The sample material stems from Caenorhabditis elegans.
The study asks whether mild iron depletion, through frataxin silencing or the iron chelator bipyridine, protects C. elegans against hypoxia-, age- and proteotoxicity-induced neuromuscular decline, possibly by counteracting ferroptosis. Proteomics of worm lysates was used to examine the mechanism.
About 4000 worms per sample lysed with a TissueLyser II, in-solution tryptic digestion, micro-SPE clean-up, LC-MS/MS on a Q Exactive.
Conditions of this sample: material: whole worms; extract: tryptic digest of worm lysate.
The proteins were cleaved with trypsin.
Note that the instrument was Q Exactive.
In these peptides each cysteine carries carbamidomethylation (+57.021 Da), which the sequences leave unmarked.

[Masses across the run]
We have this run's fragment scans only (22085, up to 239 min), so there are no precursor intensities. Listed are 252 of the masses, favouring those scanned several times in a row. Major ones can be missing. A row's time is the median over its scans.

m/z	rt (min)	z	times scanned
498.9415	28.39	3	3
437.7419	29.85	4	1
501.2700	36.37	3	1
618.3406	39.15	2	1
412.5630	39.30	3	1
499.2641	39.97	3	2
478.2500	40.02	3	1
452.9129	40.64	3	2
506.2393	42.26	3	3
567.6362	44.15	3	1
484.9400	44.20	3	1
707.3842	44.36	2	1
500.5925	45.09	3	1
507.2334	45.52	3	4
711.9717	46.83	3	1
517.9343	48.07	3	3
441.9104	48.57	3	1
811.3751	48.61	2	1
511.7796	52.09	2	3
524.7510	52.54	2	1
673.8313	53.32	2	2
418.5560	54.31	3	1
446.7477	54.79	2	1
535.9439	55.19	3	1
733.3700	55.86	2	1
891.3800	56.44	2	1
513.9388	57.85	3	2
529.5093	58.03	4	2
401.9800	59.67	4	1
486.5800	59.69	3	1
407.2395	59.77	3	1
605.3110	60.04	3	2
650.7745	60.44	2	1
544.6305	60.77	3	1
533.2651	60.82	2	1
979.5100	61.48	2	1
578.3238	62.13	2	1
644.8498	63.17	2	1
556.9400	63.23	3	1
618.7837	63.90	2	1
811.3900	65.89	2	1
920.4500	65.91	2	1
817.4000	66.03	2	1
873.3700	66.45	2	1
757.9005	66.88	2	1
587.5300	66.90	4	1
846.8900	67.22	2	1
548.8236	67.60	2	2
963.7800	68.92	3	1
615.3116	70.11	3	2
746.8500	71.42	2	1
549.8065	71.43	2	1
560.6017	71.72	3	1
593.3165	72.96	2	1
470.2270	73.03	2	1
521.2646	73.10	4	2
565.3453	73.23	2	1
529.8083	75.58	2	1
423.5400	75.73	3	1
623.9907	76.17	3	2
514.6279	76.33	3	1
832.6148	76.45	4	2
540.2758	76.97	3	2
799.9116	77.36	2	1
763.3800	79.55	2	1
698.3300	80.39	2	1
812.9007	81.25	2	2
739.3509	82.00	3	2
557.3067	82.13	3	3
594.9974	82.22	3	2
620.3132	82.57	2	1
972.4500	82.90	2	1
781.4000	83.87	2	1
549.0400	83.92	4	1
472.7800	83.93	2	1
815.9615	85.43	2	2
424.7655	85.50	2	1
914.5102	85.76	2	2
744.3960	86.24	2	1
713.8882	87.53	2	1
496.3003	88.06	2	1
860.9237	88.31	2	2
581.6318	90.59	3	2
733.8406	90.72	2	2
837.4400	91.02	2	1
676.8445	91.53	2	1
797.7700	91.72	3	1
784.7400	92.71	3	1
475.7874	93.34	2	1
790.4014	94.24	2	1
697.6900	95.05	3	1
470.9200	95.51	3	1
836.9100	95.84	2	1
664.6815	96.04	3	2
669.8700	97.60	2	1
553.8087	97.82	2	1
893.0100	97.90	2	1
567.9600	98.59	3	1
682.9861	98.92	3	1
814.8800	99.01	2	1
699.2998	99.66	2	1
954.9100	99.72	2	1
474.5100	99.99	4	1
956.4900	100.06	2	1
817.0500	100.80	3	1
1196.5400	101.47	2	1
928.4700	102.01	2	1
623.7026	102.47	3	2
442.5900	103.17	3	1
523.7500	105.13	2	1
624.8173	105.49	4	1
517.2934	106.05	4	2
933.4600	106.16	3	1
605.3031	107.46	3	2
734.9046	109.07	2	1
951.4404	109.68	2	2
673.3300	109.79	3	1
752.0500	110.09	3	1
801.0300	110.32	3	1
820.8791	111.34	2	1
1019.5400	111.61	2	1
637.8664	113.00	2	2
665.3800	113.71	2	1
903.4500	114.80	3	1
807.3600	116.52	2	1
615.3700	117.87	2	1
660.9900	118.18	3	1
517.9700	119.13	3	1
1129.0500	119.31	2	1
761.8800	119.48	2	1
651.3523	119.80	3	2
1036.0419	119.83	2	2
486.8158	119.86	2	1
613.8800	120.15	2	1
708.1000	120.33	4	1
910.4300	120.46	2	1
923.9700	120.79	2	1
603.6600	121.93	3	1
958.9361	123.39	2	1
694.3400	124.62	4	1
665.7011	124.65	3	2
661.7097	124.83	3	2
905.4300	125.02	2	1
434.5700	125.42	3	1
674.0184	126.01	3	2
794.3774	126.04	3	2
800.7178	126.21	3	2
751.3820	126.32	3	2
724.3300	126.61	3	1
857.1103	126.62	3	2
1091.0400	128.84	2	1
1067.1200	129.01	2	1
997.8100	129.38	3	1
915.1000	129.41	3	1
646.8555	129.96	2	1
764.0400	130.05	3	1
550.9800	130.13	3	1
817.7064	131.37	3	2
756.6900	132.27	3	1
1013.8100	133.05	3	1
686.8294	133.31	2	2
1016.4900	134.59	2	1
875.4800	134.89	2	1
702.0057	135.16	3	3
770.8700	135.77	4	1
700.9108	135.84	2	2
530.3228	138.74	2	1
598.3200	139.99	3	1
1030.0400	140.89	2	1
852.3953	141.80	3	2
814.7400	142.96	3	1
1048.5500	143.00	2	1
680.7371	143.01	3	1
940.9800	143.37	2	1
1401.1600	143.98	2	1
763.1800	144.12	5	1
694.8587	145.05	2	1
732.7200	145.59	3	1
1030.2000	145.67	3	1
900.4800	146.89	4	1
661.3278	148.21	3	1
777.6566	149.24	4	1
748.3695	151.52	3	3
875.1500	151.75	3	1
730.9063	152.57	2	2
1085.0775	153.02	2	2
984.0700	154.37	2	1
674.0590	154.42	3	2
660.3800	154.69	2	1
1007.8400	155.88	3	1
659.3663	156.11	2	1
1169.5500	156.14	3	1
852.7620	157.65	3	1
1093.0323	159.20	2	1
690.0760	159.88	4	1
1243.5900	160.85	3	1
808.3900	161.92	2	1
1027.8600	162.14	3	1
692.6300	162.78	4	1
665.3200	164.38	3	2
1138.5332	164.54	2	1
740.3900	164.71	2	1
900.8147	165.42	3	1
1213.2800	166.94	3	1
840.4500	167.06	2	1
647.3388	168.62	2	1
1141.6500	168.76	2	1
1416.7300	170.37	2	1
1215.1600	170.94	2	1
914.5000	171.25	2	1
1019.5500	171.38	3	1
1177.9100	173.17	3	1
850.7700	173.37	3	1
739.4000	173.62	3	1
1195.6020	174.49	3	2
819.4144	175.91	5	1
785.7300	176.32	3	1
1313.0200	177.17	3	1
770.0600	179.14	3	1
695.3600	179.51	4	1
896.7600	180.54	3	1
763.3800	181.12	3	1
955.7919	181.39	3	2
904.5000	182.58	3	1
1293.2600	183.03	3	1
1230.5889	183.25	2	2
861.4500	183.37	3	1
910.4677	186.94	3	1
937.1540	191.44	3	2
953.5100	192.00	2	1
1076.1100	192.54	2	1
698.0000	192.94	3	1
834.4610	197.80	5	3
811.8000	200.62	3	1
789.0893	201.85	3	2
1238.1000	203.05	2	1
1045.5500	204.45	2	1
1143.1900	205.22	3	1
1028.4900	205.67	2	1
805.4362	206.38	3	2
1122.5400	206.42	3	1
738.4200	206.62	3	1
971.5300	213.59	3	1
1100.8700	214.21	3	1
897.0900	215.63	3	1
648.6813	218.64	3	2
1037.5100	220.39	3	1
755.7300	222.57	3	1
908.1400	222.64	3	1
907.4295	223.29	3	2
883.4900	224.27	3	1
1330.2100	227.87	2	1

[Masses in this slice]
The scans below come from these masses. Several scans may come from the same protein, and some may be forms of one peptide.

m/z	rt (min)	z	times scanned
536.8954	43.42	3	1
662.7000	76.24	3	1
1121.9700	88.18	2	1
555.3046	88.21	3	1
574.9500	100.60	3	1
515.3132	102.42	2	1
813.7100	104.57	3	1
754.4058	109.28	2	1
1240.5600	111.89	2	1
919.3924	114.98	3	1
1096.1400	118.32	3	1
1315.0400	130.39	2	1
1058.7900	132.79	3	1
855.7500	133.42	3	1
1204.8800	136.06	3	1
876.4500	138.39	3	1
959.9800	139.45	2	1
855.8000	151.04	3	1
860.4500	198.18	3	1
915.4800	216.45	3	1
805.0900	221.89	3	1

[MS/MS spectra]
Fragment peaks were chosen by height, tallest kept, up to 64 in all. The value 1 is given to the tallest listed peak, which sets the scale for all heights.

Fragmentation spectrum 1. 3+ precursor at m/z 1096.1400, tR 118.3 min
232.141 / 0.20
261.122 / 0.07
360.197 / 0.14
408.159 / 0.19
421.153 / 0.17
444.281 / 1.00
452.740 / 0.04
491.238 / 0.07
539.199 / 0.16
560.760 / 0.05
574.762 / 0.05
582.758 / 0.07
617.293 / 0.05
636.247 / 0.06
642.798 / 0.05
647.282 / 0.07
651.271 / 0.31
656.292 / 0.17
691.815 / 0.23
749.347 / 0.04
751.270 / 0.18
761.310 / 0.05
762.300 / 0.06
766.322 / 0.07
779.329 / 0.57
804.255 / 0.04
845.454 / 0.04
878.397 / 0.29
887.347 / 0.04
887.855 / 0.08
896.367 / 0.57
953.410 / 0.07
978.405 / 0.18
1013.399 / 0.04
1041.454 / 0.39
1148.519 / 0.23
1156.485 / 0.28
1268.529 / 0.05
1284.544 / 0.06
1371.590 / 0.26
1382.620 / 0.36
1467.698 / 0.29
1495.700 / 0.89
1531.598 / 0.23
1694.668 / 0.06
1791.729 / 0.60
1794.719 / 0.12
Candidates, best first:
#1 AFSCSGRPDGIYALPYCSQDYVQCMQGR, very strong
Source protein: Chitin-binding type-2 domain-containing protein (C39D10.7, Q18529)
Annotation:
232.14,y2
261.12,PY internal
360.20,y3
421.15,PYC internal
491.24,y4
574.76,b11^2
617.29,PDGIYA internal
636.25,PYCSQ internal
647.28,b12-H2O^2
651.27,y5
656.29,b12^2
691.82,b13^2
751.27,PYCSQD internal
762.30,y6-NH3
766.32,b7
779.33,y6
878.40,y7
887.35,y14-H2O^2
887.86,y14-NH3^2
896.37,y14^2
978.41,b9
1041.45,y8
1148.52,b11
1156.49,y9
1284.54,y10
1371.59,y11
1382.62,b13
1467.70,a14
1495.70,b14
1531.60,y12
1694.67,y13
1791.73,y14

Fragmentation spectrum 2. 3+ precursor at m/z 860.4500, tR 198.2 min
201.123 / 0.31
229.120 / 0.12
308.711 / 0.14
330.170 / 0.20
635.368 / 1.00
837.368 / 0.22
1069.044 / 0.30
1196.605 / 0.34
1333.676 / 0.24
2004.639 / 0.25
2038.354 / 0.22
Candidates, best first:
#1 DLTINSLFLDLHGNVVDYFGGIR selected as M+1, very weak
Annotation:
201.12,a2
229.12,b2
330.17,b3
1196.61,y11
1333.68,y12

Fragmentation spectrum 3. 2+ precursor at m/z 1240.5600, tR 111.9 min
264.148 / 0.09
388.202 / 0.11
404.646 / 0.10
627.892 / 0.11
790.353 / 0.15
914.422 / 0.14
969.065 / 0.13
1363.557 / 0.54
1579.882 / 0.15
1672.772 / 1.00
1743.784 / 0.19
Candidates, best first:
#1 AFSGTCIAPLVYNGDTQTCNYK, weak
Source protein: Chitin-binding type-2 domain-containing protein (C39D10.7, Q18529), if the peptide is right
Annotation:
790.35,b8-H2O
1363.56,y11
1672.77,y14
1743.78,y15

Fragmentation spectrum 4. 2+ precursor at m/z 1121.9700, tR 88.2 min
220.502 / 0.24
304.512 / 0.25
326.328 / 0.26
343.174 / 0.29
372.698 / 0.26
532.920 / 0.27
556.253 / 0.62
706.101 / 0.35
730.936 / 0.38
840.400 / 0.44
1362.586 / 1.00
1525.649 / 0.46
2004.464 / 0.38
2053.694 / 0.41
Candidates, best first:
#1 TVCNENYYQCANGISYMR, weak
Source protein: Chitin-binding type-2 domain-containing protein (C39D10.7, Q18529), if the peptide is right
Annotation:
556.25,y4
840.40,y7
1362.59,y11
1525.65,y12

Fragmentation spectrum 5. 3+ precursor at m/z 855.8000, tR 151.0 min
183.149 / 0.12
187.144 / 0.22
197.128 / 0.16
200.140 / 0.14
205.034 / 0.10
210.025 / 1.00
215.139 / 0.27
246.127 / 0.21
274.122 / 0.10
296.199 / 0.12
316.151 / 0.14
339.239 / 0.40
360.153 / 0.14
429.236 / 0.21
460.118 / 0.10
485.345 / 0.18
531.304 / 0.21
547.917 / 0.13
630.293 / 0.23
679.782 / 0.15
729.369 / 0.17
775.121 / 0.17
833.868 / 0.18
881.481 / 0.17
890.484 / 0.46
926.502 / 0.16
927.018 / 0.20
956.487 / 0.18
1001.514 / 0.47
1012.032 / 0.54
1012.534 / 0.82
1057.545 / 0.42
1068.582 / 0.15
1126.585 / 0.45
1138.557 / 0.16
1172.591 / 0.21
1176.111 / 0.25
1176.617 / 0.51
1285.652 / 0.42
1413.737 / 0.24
Candidates, best first:
#1 ITVDLGDAPAVVKLDTPVNDGLWR selected as M+1, strong
Source protein: Laminin-like protein epi-1 (epi-1, Q21313)
Annotation:
187.14,a2
197.13,b2-H2O
215.14,b2
296.20,b3-H2O
316.15,TVD internal
429.24,b4
531.30,y4
881.48,y16-H2O^2
890.48,y16^2
956.49,y8
1012.03,y19^2
1012.53,y19^2 iso1
1057.55,y9
1068.58,y20^2
1172.59,y10
1285.65,y11
1413.74,y12

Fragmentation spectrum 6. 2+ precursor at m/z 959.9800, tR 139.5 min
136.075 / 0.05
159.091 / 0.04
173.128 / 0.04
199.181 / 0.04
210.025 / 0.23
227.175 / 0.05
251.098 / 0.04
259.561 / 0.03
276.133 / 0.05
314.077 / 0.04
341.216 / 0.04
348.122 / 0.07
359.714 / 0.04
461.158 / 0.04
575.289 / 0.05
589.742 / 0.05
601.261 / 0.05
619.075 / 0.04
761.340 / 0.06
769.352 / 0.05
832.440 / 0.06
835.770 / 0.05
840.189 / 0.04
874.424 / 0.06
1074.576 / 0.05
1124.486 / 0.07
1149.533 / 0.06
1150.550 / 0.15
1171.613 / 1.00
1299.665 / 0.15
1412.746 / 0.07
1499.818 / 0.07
Candidates, best first:
#1 TDMASLQPLENAEMVIR selected as M+1, strong
Source protein: Laminin-like protein epi-1 (epi-1, Q21313)
Annotation:
348.12,b3
601.26,b6-H2O
832.44,y7
1074.58,y9
1171.61,y10
1299.67,y11
1412.75,y12
1499.82,y13

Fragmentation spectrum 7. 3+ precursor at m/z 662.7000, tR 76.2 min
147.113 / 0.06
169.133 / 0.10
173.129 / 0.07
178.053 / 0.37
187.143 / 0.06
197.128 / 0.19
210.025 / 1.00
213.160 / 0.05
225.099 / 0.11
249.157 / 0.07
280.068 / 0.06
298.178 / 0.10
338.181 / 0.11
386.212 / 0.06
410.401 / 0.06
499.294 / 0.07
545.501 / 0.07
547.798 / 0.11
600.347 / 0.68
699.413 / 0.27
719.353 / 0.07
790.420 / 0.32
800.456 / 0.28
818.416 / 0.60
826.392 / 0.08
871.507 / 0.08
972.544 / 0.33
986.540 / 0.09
Candidates, best first:
#1 YRNPTSVPVTATVTINPR, very strong
Source protein: Laminin-like protein epi-1 (epi-1, Q21313)
Annotation:
169.13,VP-CO internal
197.13,VP internal
298.18,PVT internal
386.21,y3
499.29,y4
600.35,y5
699.41,y6
719.35,b6
790.42,a7
800.46,y7
818.42,b7
871.51,y8
972.54,y9

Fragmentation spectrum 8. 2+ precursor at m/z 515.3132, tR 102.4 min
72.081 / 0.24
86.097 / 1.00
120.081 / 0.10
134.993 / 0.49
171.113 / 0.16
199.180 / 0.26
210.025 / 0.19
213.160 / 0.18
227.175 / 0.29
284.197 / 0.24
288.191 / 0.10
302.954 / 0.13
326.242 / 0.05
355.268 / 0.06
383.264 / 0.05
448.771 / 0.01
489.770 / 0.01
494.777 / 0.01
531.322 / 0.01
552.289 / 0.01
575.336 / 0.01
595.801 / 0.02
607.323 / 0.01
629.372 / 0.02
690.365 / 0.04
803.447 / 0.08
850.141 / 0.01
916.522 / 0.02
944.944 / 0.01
Candidates, best first:
#1 ILIDVDITK, very strong
Source protein: Laminin-like protein epi-1 (epi-1, Q21313)
Annotation:
72.08,immonium V
86.10,immonium L/I
199.18,a2
227.18,b2
575.34,y5
690.37,y6
803.45,y7
916.52,y8

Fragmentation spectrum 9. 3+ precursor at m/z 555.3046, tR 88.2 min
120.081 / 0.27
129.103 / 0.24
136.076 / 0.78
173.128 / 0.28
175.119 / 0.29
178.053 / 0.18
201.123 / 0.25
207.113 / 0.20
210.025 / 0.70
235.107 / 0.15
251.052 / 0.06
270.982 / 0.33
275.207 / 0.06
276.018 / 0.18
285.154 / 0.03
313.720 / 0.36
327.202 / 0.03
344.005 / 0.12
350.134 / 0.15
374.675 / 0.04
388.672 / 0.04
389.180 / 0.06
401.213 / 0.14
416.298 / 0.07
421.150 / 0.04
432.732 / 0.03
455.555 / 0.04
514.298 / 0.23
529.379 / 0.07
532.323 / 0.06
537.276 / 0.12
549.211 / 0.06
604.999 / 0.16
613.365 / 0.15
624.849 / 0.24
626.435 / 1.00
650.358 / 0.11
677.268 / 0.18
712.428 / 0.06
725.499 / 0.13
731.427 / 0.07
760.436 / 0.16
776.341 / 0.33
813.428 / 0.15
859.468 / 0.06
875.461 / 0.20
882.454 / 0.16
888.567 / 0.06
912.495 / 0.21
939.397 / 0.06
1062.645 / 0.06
Candidates, best first:
#1 CPYQQVYVPILKR, very strong
Source protein: Chitin-binding type-2 domain-containing protein (C39D10.7, Q18529)
Annotation:
136.08,immonium Y
175.12,y1
313.72,y5^2
389.18,PYQ internal
416.30,y3
421.15,b3
529.38,y4
549.21,b4
626.44,y5
677.27,b5
725.50,y6
776.34,b6
888.57,y7
939.40,b7

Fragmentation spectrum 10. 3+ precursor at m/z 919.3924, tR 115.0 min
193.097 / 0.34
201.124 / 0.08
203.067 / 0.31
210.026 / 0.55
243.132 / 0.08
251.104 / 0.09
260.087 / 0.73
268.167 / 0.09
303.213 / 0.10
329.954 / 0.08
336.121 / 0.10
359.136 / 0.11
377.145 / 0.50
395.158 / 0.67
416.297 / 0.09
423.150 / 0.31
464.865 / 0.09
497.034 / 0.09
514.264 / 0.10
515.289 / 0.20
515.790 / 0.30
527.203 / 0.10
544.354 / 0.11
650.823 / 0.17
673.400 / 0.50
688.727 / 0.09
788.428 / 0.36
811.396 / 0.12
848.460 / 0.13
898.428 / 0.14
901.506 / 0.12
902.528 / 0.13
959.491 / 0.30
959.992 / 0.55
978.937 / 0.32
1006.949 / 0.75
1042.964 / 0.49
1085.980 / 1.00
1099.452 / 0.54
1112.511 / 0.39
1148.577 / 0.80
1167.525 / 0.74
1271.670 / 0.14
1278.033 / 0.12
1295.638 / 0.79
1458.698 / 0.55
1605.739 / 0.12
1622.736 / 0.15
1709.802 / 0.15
Candidates, best first:
#1 SDGYYSAGCSSYYFSCIDEQIRK, very strong
Source protein: Chitin-binding type-2 domain-containing protein (C39D10.7, Q18529)
Annotation:
203.07,b2
251.10,YS internal
260.09,b3
303.21,y2
336.12,DGY internal
395.16,a4
416.30,y3
423.15,b4
544.35,y4
673.40,y5
788.43,y6
811.40,y12^2
898.43,y14^2
901.51,y7
1006.95,y16^2
1085.98,y18^2
1148.58,y9
1167.53,y19^2
1295.64,y10
1458.70,y11

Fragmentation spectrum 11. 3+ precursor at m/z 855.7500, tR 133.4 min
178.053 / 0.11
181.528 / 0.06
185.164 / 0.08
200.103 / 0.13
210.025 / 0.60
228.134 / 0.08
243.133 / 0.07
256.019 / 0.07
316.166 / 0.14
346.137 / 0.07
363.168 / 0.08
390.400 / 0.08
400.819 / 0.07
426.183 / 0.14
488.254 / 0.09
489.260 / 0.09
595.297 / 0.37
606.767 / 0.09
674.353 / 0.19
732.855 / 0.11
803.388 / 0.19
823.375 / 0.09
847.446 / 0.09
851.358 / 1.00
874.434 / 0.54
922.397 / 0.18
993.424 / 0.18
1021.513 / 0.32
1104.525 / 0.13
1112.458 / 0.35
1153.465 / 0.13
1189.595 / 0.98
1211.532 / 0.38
Candidates, best first:
#1 AQIDNAYEALSAEPAFAESVQNAR, strong
Source protein: Laminin-like protein epi-1 (epi-1, Q21313)
Annotation:
200.10,b2
316.17,PAF internal
488.25,y4
595.30,y11^2
674.35,y6
803.39,y7
874.43,y8
1021.51,y9
1189.60,y11
Further peaks fit a co-eluting peptide: GGYGGGYAQDSVVMACAAPMMEMGR, 3+, precursor 856.03. Ions: y7 851.36, y9 993.42, b12 1112.46, b13 1211.53

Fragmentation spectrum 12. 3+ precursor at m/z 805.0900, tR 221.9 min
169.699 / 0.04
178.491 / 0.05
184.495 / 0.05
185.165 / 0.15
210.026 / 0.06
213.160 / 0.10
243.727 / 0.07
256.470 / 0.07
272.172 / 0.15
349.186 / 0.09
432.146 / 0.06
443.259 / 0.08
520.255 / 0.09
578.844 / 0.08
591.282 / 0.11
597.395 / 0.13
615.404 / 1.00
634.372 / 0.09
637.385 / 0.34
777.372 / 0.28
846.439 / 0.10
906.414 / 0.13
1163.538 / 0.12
Candidates, best first:
#1 LVYSILEFATLSGLEWAGNMAK, strong
Source protein: UBR-type domain-containing protein (ubr-4, A0A0S4XR36)
Annotation:
185.17,a2
213.16,b2
349.19,y3
520.26,y5
777.37,y7
906.41,y8
1163.54,y11

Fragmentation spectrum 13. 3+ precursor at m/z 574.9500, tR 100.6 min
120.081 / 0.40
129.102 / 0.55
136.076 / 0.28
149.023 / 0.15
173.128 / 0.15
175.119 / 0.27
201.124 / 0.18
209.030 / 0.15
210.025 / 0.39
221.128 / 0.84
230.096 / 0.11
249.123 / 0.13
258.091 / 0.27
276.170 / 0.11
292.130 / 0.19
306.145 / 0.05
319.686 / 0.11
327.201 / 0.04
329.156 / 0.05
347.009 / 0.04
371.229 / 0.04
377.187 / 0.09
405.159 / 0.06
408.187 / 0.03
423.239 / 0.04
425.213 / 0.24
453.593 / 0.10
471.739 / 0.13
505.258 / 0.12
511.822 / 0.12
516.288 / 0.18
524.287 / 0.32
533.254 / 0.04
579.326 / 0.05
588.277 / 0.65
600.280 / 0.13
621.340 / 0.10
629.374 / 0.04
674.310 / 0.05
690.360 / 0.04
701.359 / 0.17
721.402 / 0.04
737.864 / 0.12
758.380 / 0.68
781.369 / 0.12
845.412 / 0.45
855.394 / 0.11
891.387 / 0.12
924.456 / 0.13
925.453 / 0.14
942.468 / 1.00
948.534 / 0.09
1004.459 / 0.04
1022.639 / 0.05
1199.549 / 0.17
Candidates, best first:
#1 TFKFPCPSGLYYSR, very strong
Source protein: Chitin-binding type-2 domain-containing protein (C39D10.7, Q18529)
Annotation:
120.08,immonium F
136.08,immonium Y
175.12,y1
221.13,a2
230.10,PC-CO internal
249.12,b2
258.09,PC internal
276.17,FK internal
405.16,FPC internal
408.19,y3-NH3
423.24,FKF internal
425.21,y3
471.74,y8^2
524.29,b4
533.25,KFPC internal
588.28,y4
600.28,y10^2
621.34,b5
701.36,y5
737.86,y12^2
758.38,y6
781.37,b6
845.41,y7
924.46,y8-H2O
925.45,y8-H2O iso1
942.47,y8
1004.46,b9-H2O
1199.55,y10

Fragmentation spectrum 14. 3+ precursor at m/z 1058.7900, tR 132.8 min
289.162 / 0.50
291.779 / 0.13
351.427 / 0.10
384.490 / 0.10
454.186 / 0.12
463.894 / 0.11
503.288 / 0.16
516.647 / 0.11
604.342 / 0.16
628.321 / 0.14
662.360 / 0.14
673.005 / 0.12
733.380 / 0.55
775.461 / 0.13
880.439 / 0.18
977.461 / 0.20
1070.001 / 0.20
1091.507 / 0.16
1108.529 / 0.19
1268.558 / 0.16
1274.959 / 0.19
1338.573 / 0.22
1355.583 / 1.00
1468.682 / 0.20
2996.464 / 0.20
Candidates, best first:
#1 LENGNYGLDCEDYYISCNNFETTINR, strong
Source protein: Chitin-binding type-2 domain-containing protein (C39D10.7, Q18529)
Annotation:
289.16,y2
503.29,y4
604.34,y5
733.38,y6
880.44,y7
977.46,y8-NH3
1091.51,y9-NH3
1108.53,y9
1268.56,y10
1338.57,y11-NH3
1355.58,y11
1468.68,y12

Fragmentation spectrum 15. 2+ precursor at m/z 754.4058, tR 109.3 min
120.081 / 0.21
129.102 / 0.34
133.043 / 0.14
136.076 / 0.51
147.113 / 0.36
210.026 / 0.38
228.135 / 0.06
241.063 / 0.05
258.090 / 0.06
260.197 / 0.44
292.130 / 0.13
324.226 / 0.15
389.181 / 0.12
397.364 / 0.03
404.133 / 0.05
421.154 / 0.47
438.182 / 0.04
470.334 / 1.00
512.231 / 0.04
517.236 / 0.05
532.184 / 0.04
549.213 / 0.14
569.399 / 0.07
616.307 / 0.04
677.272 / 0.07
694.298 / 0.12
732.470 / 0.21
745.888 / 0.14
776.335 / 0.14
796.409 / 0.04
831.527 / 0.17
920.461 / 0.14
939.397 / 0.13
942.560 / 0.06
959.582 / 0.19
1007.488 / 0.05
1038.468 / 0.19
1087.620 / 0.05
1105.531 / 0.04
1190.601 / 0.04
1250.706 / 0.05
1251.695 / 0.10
Compared with scan 9, the neutral mass is about 156.09 Da lighter. Shared peaks include scan 9's b3, b4, b5, b6 and b7. Shifted by that mass: that scan's y3 to 260.20 (y2 here), y5 to 470.33 (y4 here), y6 to 569.40 (y5 here), y7 to 732.47 (y6 here).
Candidates, best first:
#1 CPYQQVYVPILK, very strong
Source protein: Chitin-binding type-2 domain-containing protein (C39D10.7, Q18529)
Annotation:
129.10,y1-H2O
133.04,a1
136.08,immonium Y
147.11,y1
228.14,QV internal
258.09,b2
260.20,y2
292.13,YQ internal
324.23,PIL internal
389.18,PYQ internal
421.15,b3
470.33,y4
517.24,PYQQ internal
532.18,b4-NH3
549.21,b4
569.40,y5
616.31,PYQQV internal
677.27,b5
732.47,y6
745.89,prec-NH3^2
776.34,b6
831.53,y7
939.40,b7
942.56,y8-NH3
959.58,y8
1038.47,b8
1250.71,y10

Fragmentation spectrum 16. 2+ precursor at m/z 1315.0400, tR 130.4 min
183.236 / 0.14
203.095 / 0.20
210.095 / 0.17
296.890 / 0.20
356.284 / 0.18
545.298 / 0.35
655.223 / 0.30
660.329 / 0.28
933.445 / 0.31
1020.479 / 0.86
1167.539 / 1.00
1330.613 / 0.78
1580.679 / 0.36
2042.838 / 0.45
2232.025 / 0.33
Candidates, best first:
#1 SDGYYSAGCSSYYFSCIDEQIR selected as M+1, strong
Source protein: Chitin-binding type-2 domain-containing protein (C39D10.7, Q18529)
Annotation:
545.30,y4
655.22,b6-H2O
660.33,y5
933.45,y7
1020.48,y8
1167.54,y9
1330.61,y10
1580.68,y12
2042.84,y17

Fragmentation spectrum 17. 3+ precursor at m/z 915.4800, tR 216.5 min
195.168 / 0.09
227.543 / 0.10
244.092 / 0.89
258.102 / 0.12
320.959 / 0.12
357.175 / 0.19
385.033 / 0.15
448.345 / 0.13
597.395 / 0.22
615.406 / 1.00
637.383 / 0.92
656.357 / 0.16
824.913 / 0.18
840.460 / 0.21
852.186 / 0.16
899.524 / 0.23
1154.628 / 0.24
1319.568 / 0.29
Candidates, best first:
#1 DQIMLMTEQLATITSNIISSAHGIR selected as M+1, weak
Source protein: UBR-type domain-containing protein (ubr-4, A0A0S4XR36), if the peptide is right
Annotation:
244.09,b2
357.18,b3
840.46,y8
1154.63,y11

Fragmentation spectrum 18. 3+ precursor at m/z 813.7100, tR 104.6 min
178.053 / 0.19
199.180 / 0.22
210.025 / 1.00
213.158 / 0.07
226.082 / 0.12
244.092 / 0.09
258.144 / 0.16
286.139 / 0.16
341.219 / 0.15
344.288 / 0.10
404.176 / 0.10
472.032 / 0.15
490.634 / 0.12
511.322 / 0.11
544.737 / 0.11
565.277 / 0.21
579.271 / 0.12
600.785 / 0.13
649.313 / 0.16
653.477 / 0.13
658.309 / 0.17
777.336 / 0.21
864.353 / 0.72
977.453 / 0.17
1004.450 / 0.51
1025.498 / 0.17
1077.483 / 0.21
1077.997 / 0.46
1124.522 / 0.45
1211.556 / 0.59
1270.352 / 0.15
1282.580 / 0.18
Candidates, best first:
#1 DGIFGIKECHASFLSCDNGVGR, strong
Source protein: Chitin-binding type-2 domain-containing protein (C39D10.7, Q18529)
Annotation:
258.14,a3
286.14,b3
579.27,b10^2
649.31,b12-H2O^2
658.31,b12^2
777.34,y7
864.35,y8
977.45,y9
1077.48,y19^2
1124.52,y10
1211.56,y11
1282.58,y12

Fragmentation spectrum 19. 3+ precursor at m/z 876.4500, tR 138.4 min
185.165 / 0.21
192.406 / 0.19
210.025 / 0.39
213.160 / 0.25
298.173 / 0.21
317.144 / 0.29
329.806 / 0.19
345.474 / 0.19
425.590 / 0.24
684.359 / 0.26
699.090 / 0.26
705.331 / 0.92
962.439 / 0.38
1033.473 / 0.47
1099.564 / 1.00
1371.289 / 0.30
Candidates, best first:
#1 STQIPIDRDELVLLAEQCEQIR selected as M+1, weak
Source protein: UBR-type domain-containing protein (ubr-4, A0A0S4XR36), if the peptide is right
Annotation:
185.17,LV-CO internal
213.16,LV internal
317.14,b3
684.36,b12^2
705.33,y5
962.44,y7
1033.47,y8

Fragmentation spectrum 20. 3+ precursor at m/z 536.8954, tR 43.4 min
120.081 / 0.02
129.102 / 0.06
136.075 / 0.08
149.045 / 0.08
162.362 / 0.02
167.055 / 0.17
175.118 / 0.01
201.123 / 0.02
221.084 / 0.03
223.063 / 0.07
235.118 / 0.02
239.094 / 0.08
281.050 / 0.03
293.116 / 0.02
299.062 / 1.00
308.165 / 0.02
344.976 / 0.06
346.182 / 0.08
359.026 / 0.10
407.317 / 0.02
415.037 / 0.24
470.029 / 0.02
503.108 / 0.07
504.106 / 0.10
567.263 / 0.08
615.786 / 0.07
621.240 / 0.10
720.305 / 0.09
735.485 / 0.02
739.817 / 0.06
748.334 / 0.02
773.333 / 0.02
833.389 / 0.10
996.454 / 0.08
Candidates, best first:
#1 MCSPHYIVCDNGR, very strong
Source protein: Chitin-binding type-2 domain-containing protein (C39D10.7, Q18529)
Annotation:
136.08,immonium Y
175.12,y1
346.18,y3
567.26,y9^2
615.79,y10^2
621.24,y5
720.31,y6
833.39,y7
996.45,y8

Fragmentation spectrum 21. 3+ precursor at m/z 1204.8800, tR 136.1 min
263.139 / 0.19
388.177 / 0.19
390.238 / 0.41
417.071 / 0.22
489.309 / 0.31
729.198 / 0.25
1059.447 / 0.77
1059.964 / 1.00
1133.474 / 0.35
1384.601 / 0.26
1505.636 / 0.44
Candidates, best first:
#1 LIYVLDQNLCDFPESVKDCPEYNGSETSYR selected as M+1, very weak
#2 LIYVLDQNLCDFPESVKDCPEYN[Deamidated]GSETSYR, very weak
Deamidation and a 13C precursor both add about 1 Da.
Source protein: Chitin-binding type-2 domain-containing protein (C39D10.7, Q18529), if the peptide is right
Annotation for the first candidate:
263.14,YV internal
390.24,b3
489.31,b4
1059.45,y18^2
1505.64,y25^2

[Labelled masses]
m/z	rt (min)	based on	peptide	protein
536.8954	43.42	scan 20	MCSPHYIVCDNGR	C39D10.7
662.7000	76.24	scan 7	YRNPTSVPVTATVTINPR	epi-1
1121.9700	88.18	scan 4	TVCNENYYQCANGISYMR (uncertain)	C39D10.7, if the peptide is right
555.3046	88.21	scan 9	CPYQQVYVPILKR	C39D10.7
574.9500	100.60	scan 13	TFKFPCPSGLYYSR	C39D10.7
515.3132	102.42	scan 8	ILIDVDITK	epi-1
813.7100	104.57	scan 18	DGIFGIKECHASFLSCDNGVGR	C39D10.7
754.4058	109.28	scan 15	CPYQQVYVPILK	C39D10.7
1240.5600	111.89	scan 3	AFSGTCIAPLVYNGDTQTCNYK (uncertain)	C39D10.7, if the peptide is right
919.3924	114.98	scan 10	SDGYYSAGCSSYYFSCIDEQIRK	C39D10.7
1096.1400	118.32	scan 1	AFSCSGRPDGIYALPYCSQDYVQCMQGR	C39D10.7
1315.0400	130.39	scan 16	SDGYYSAGCSSYYFSCIDEQIR selected as M+1	C39D10.7
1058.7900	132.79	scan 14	LENGNYGLDCEDYYISCNNFETTINR	C39D10.7
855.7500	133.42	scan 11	AQIDNAYEALSAEPAFAESVQNAR	epi-1
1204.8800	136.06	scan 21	LIYVLDQNLCDFPESVKDCPEYNGSETSYR selected as M+1 (only a guess)	C39D10.7, if the peptide is right
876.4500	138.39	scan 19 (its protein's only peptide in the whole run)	STQIPIDRDELVLLAEQCEQIR selected as M+1 (uncertain)	ubr-4, if the peptide is right (rests on one peptide)
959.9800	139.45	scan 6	TDMASLQPLENAEMVIR selected as M+1	epi-1
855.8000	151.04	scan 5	ITVDLGDAPAVVKLDTPVNDGLWR selected as M+1	epi-1
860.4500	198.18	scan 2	DLTINSLFLDLHGNVVDYFGGIR selected as M+1 (only a guess)	-
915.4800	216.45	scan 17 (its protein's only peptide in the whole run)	DQIMLMTEQLATITSNIISSAHGIR selected as M+1 (uncertain)	ubr-4, if the peptide is right (rests on one peptide)
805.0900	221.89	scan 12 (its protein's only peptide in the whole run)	LVYSILEFATLSGLEWAGNMAK	ubr-4 (rests on one peptide)

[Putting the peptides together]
- Scans 1, 9, 10, 13, 14, 15, 16, 18 and 20: 9 peptides of Chitin-binding type-2 domain-containing protein (C39D10.7, Q18529). These scans cover residues 130-142, 343-364, 699-712, 777-802, 872-899, 945-967 and 1022-1034 of its 1171 residues. Scans 3, 4 and 21 may belong here too.
- Scans 5, 6, 7, 8 and 11: 5 peptides of Laminin-like protein epi-1 (epi-1, Q21313). These scans cover residues 214-230, 896-904, 914-931, 2497-2520 and 2764-2787 of its 3672 residues.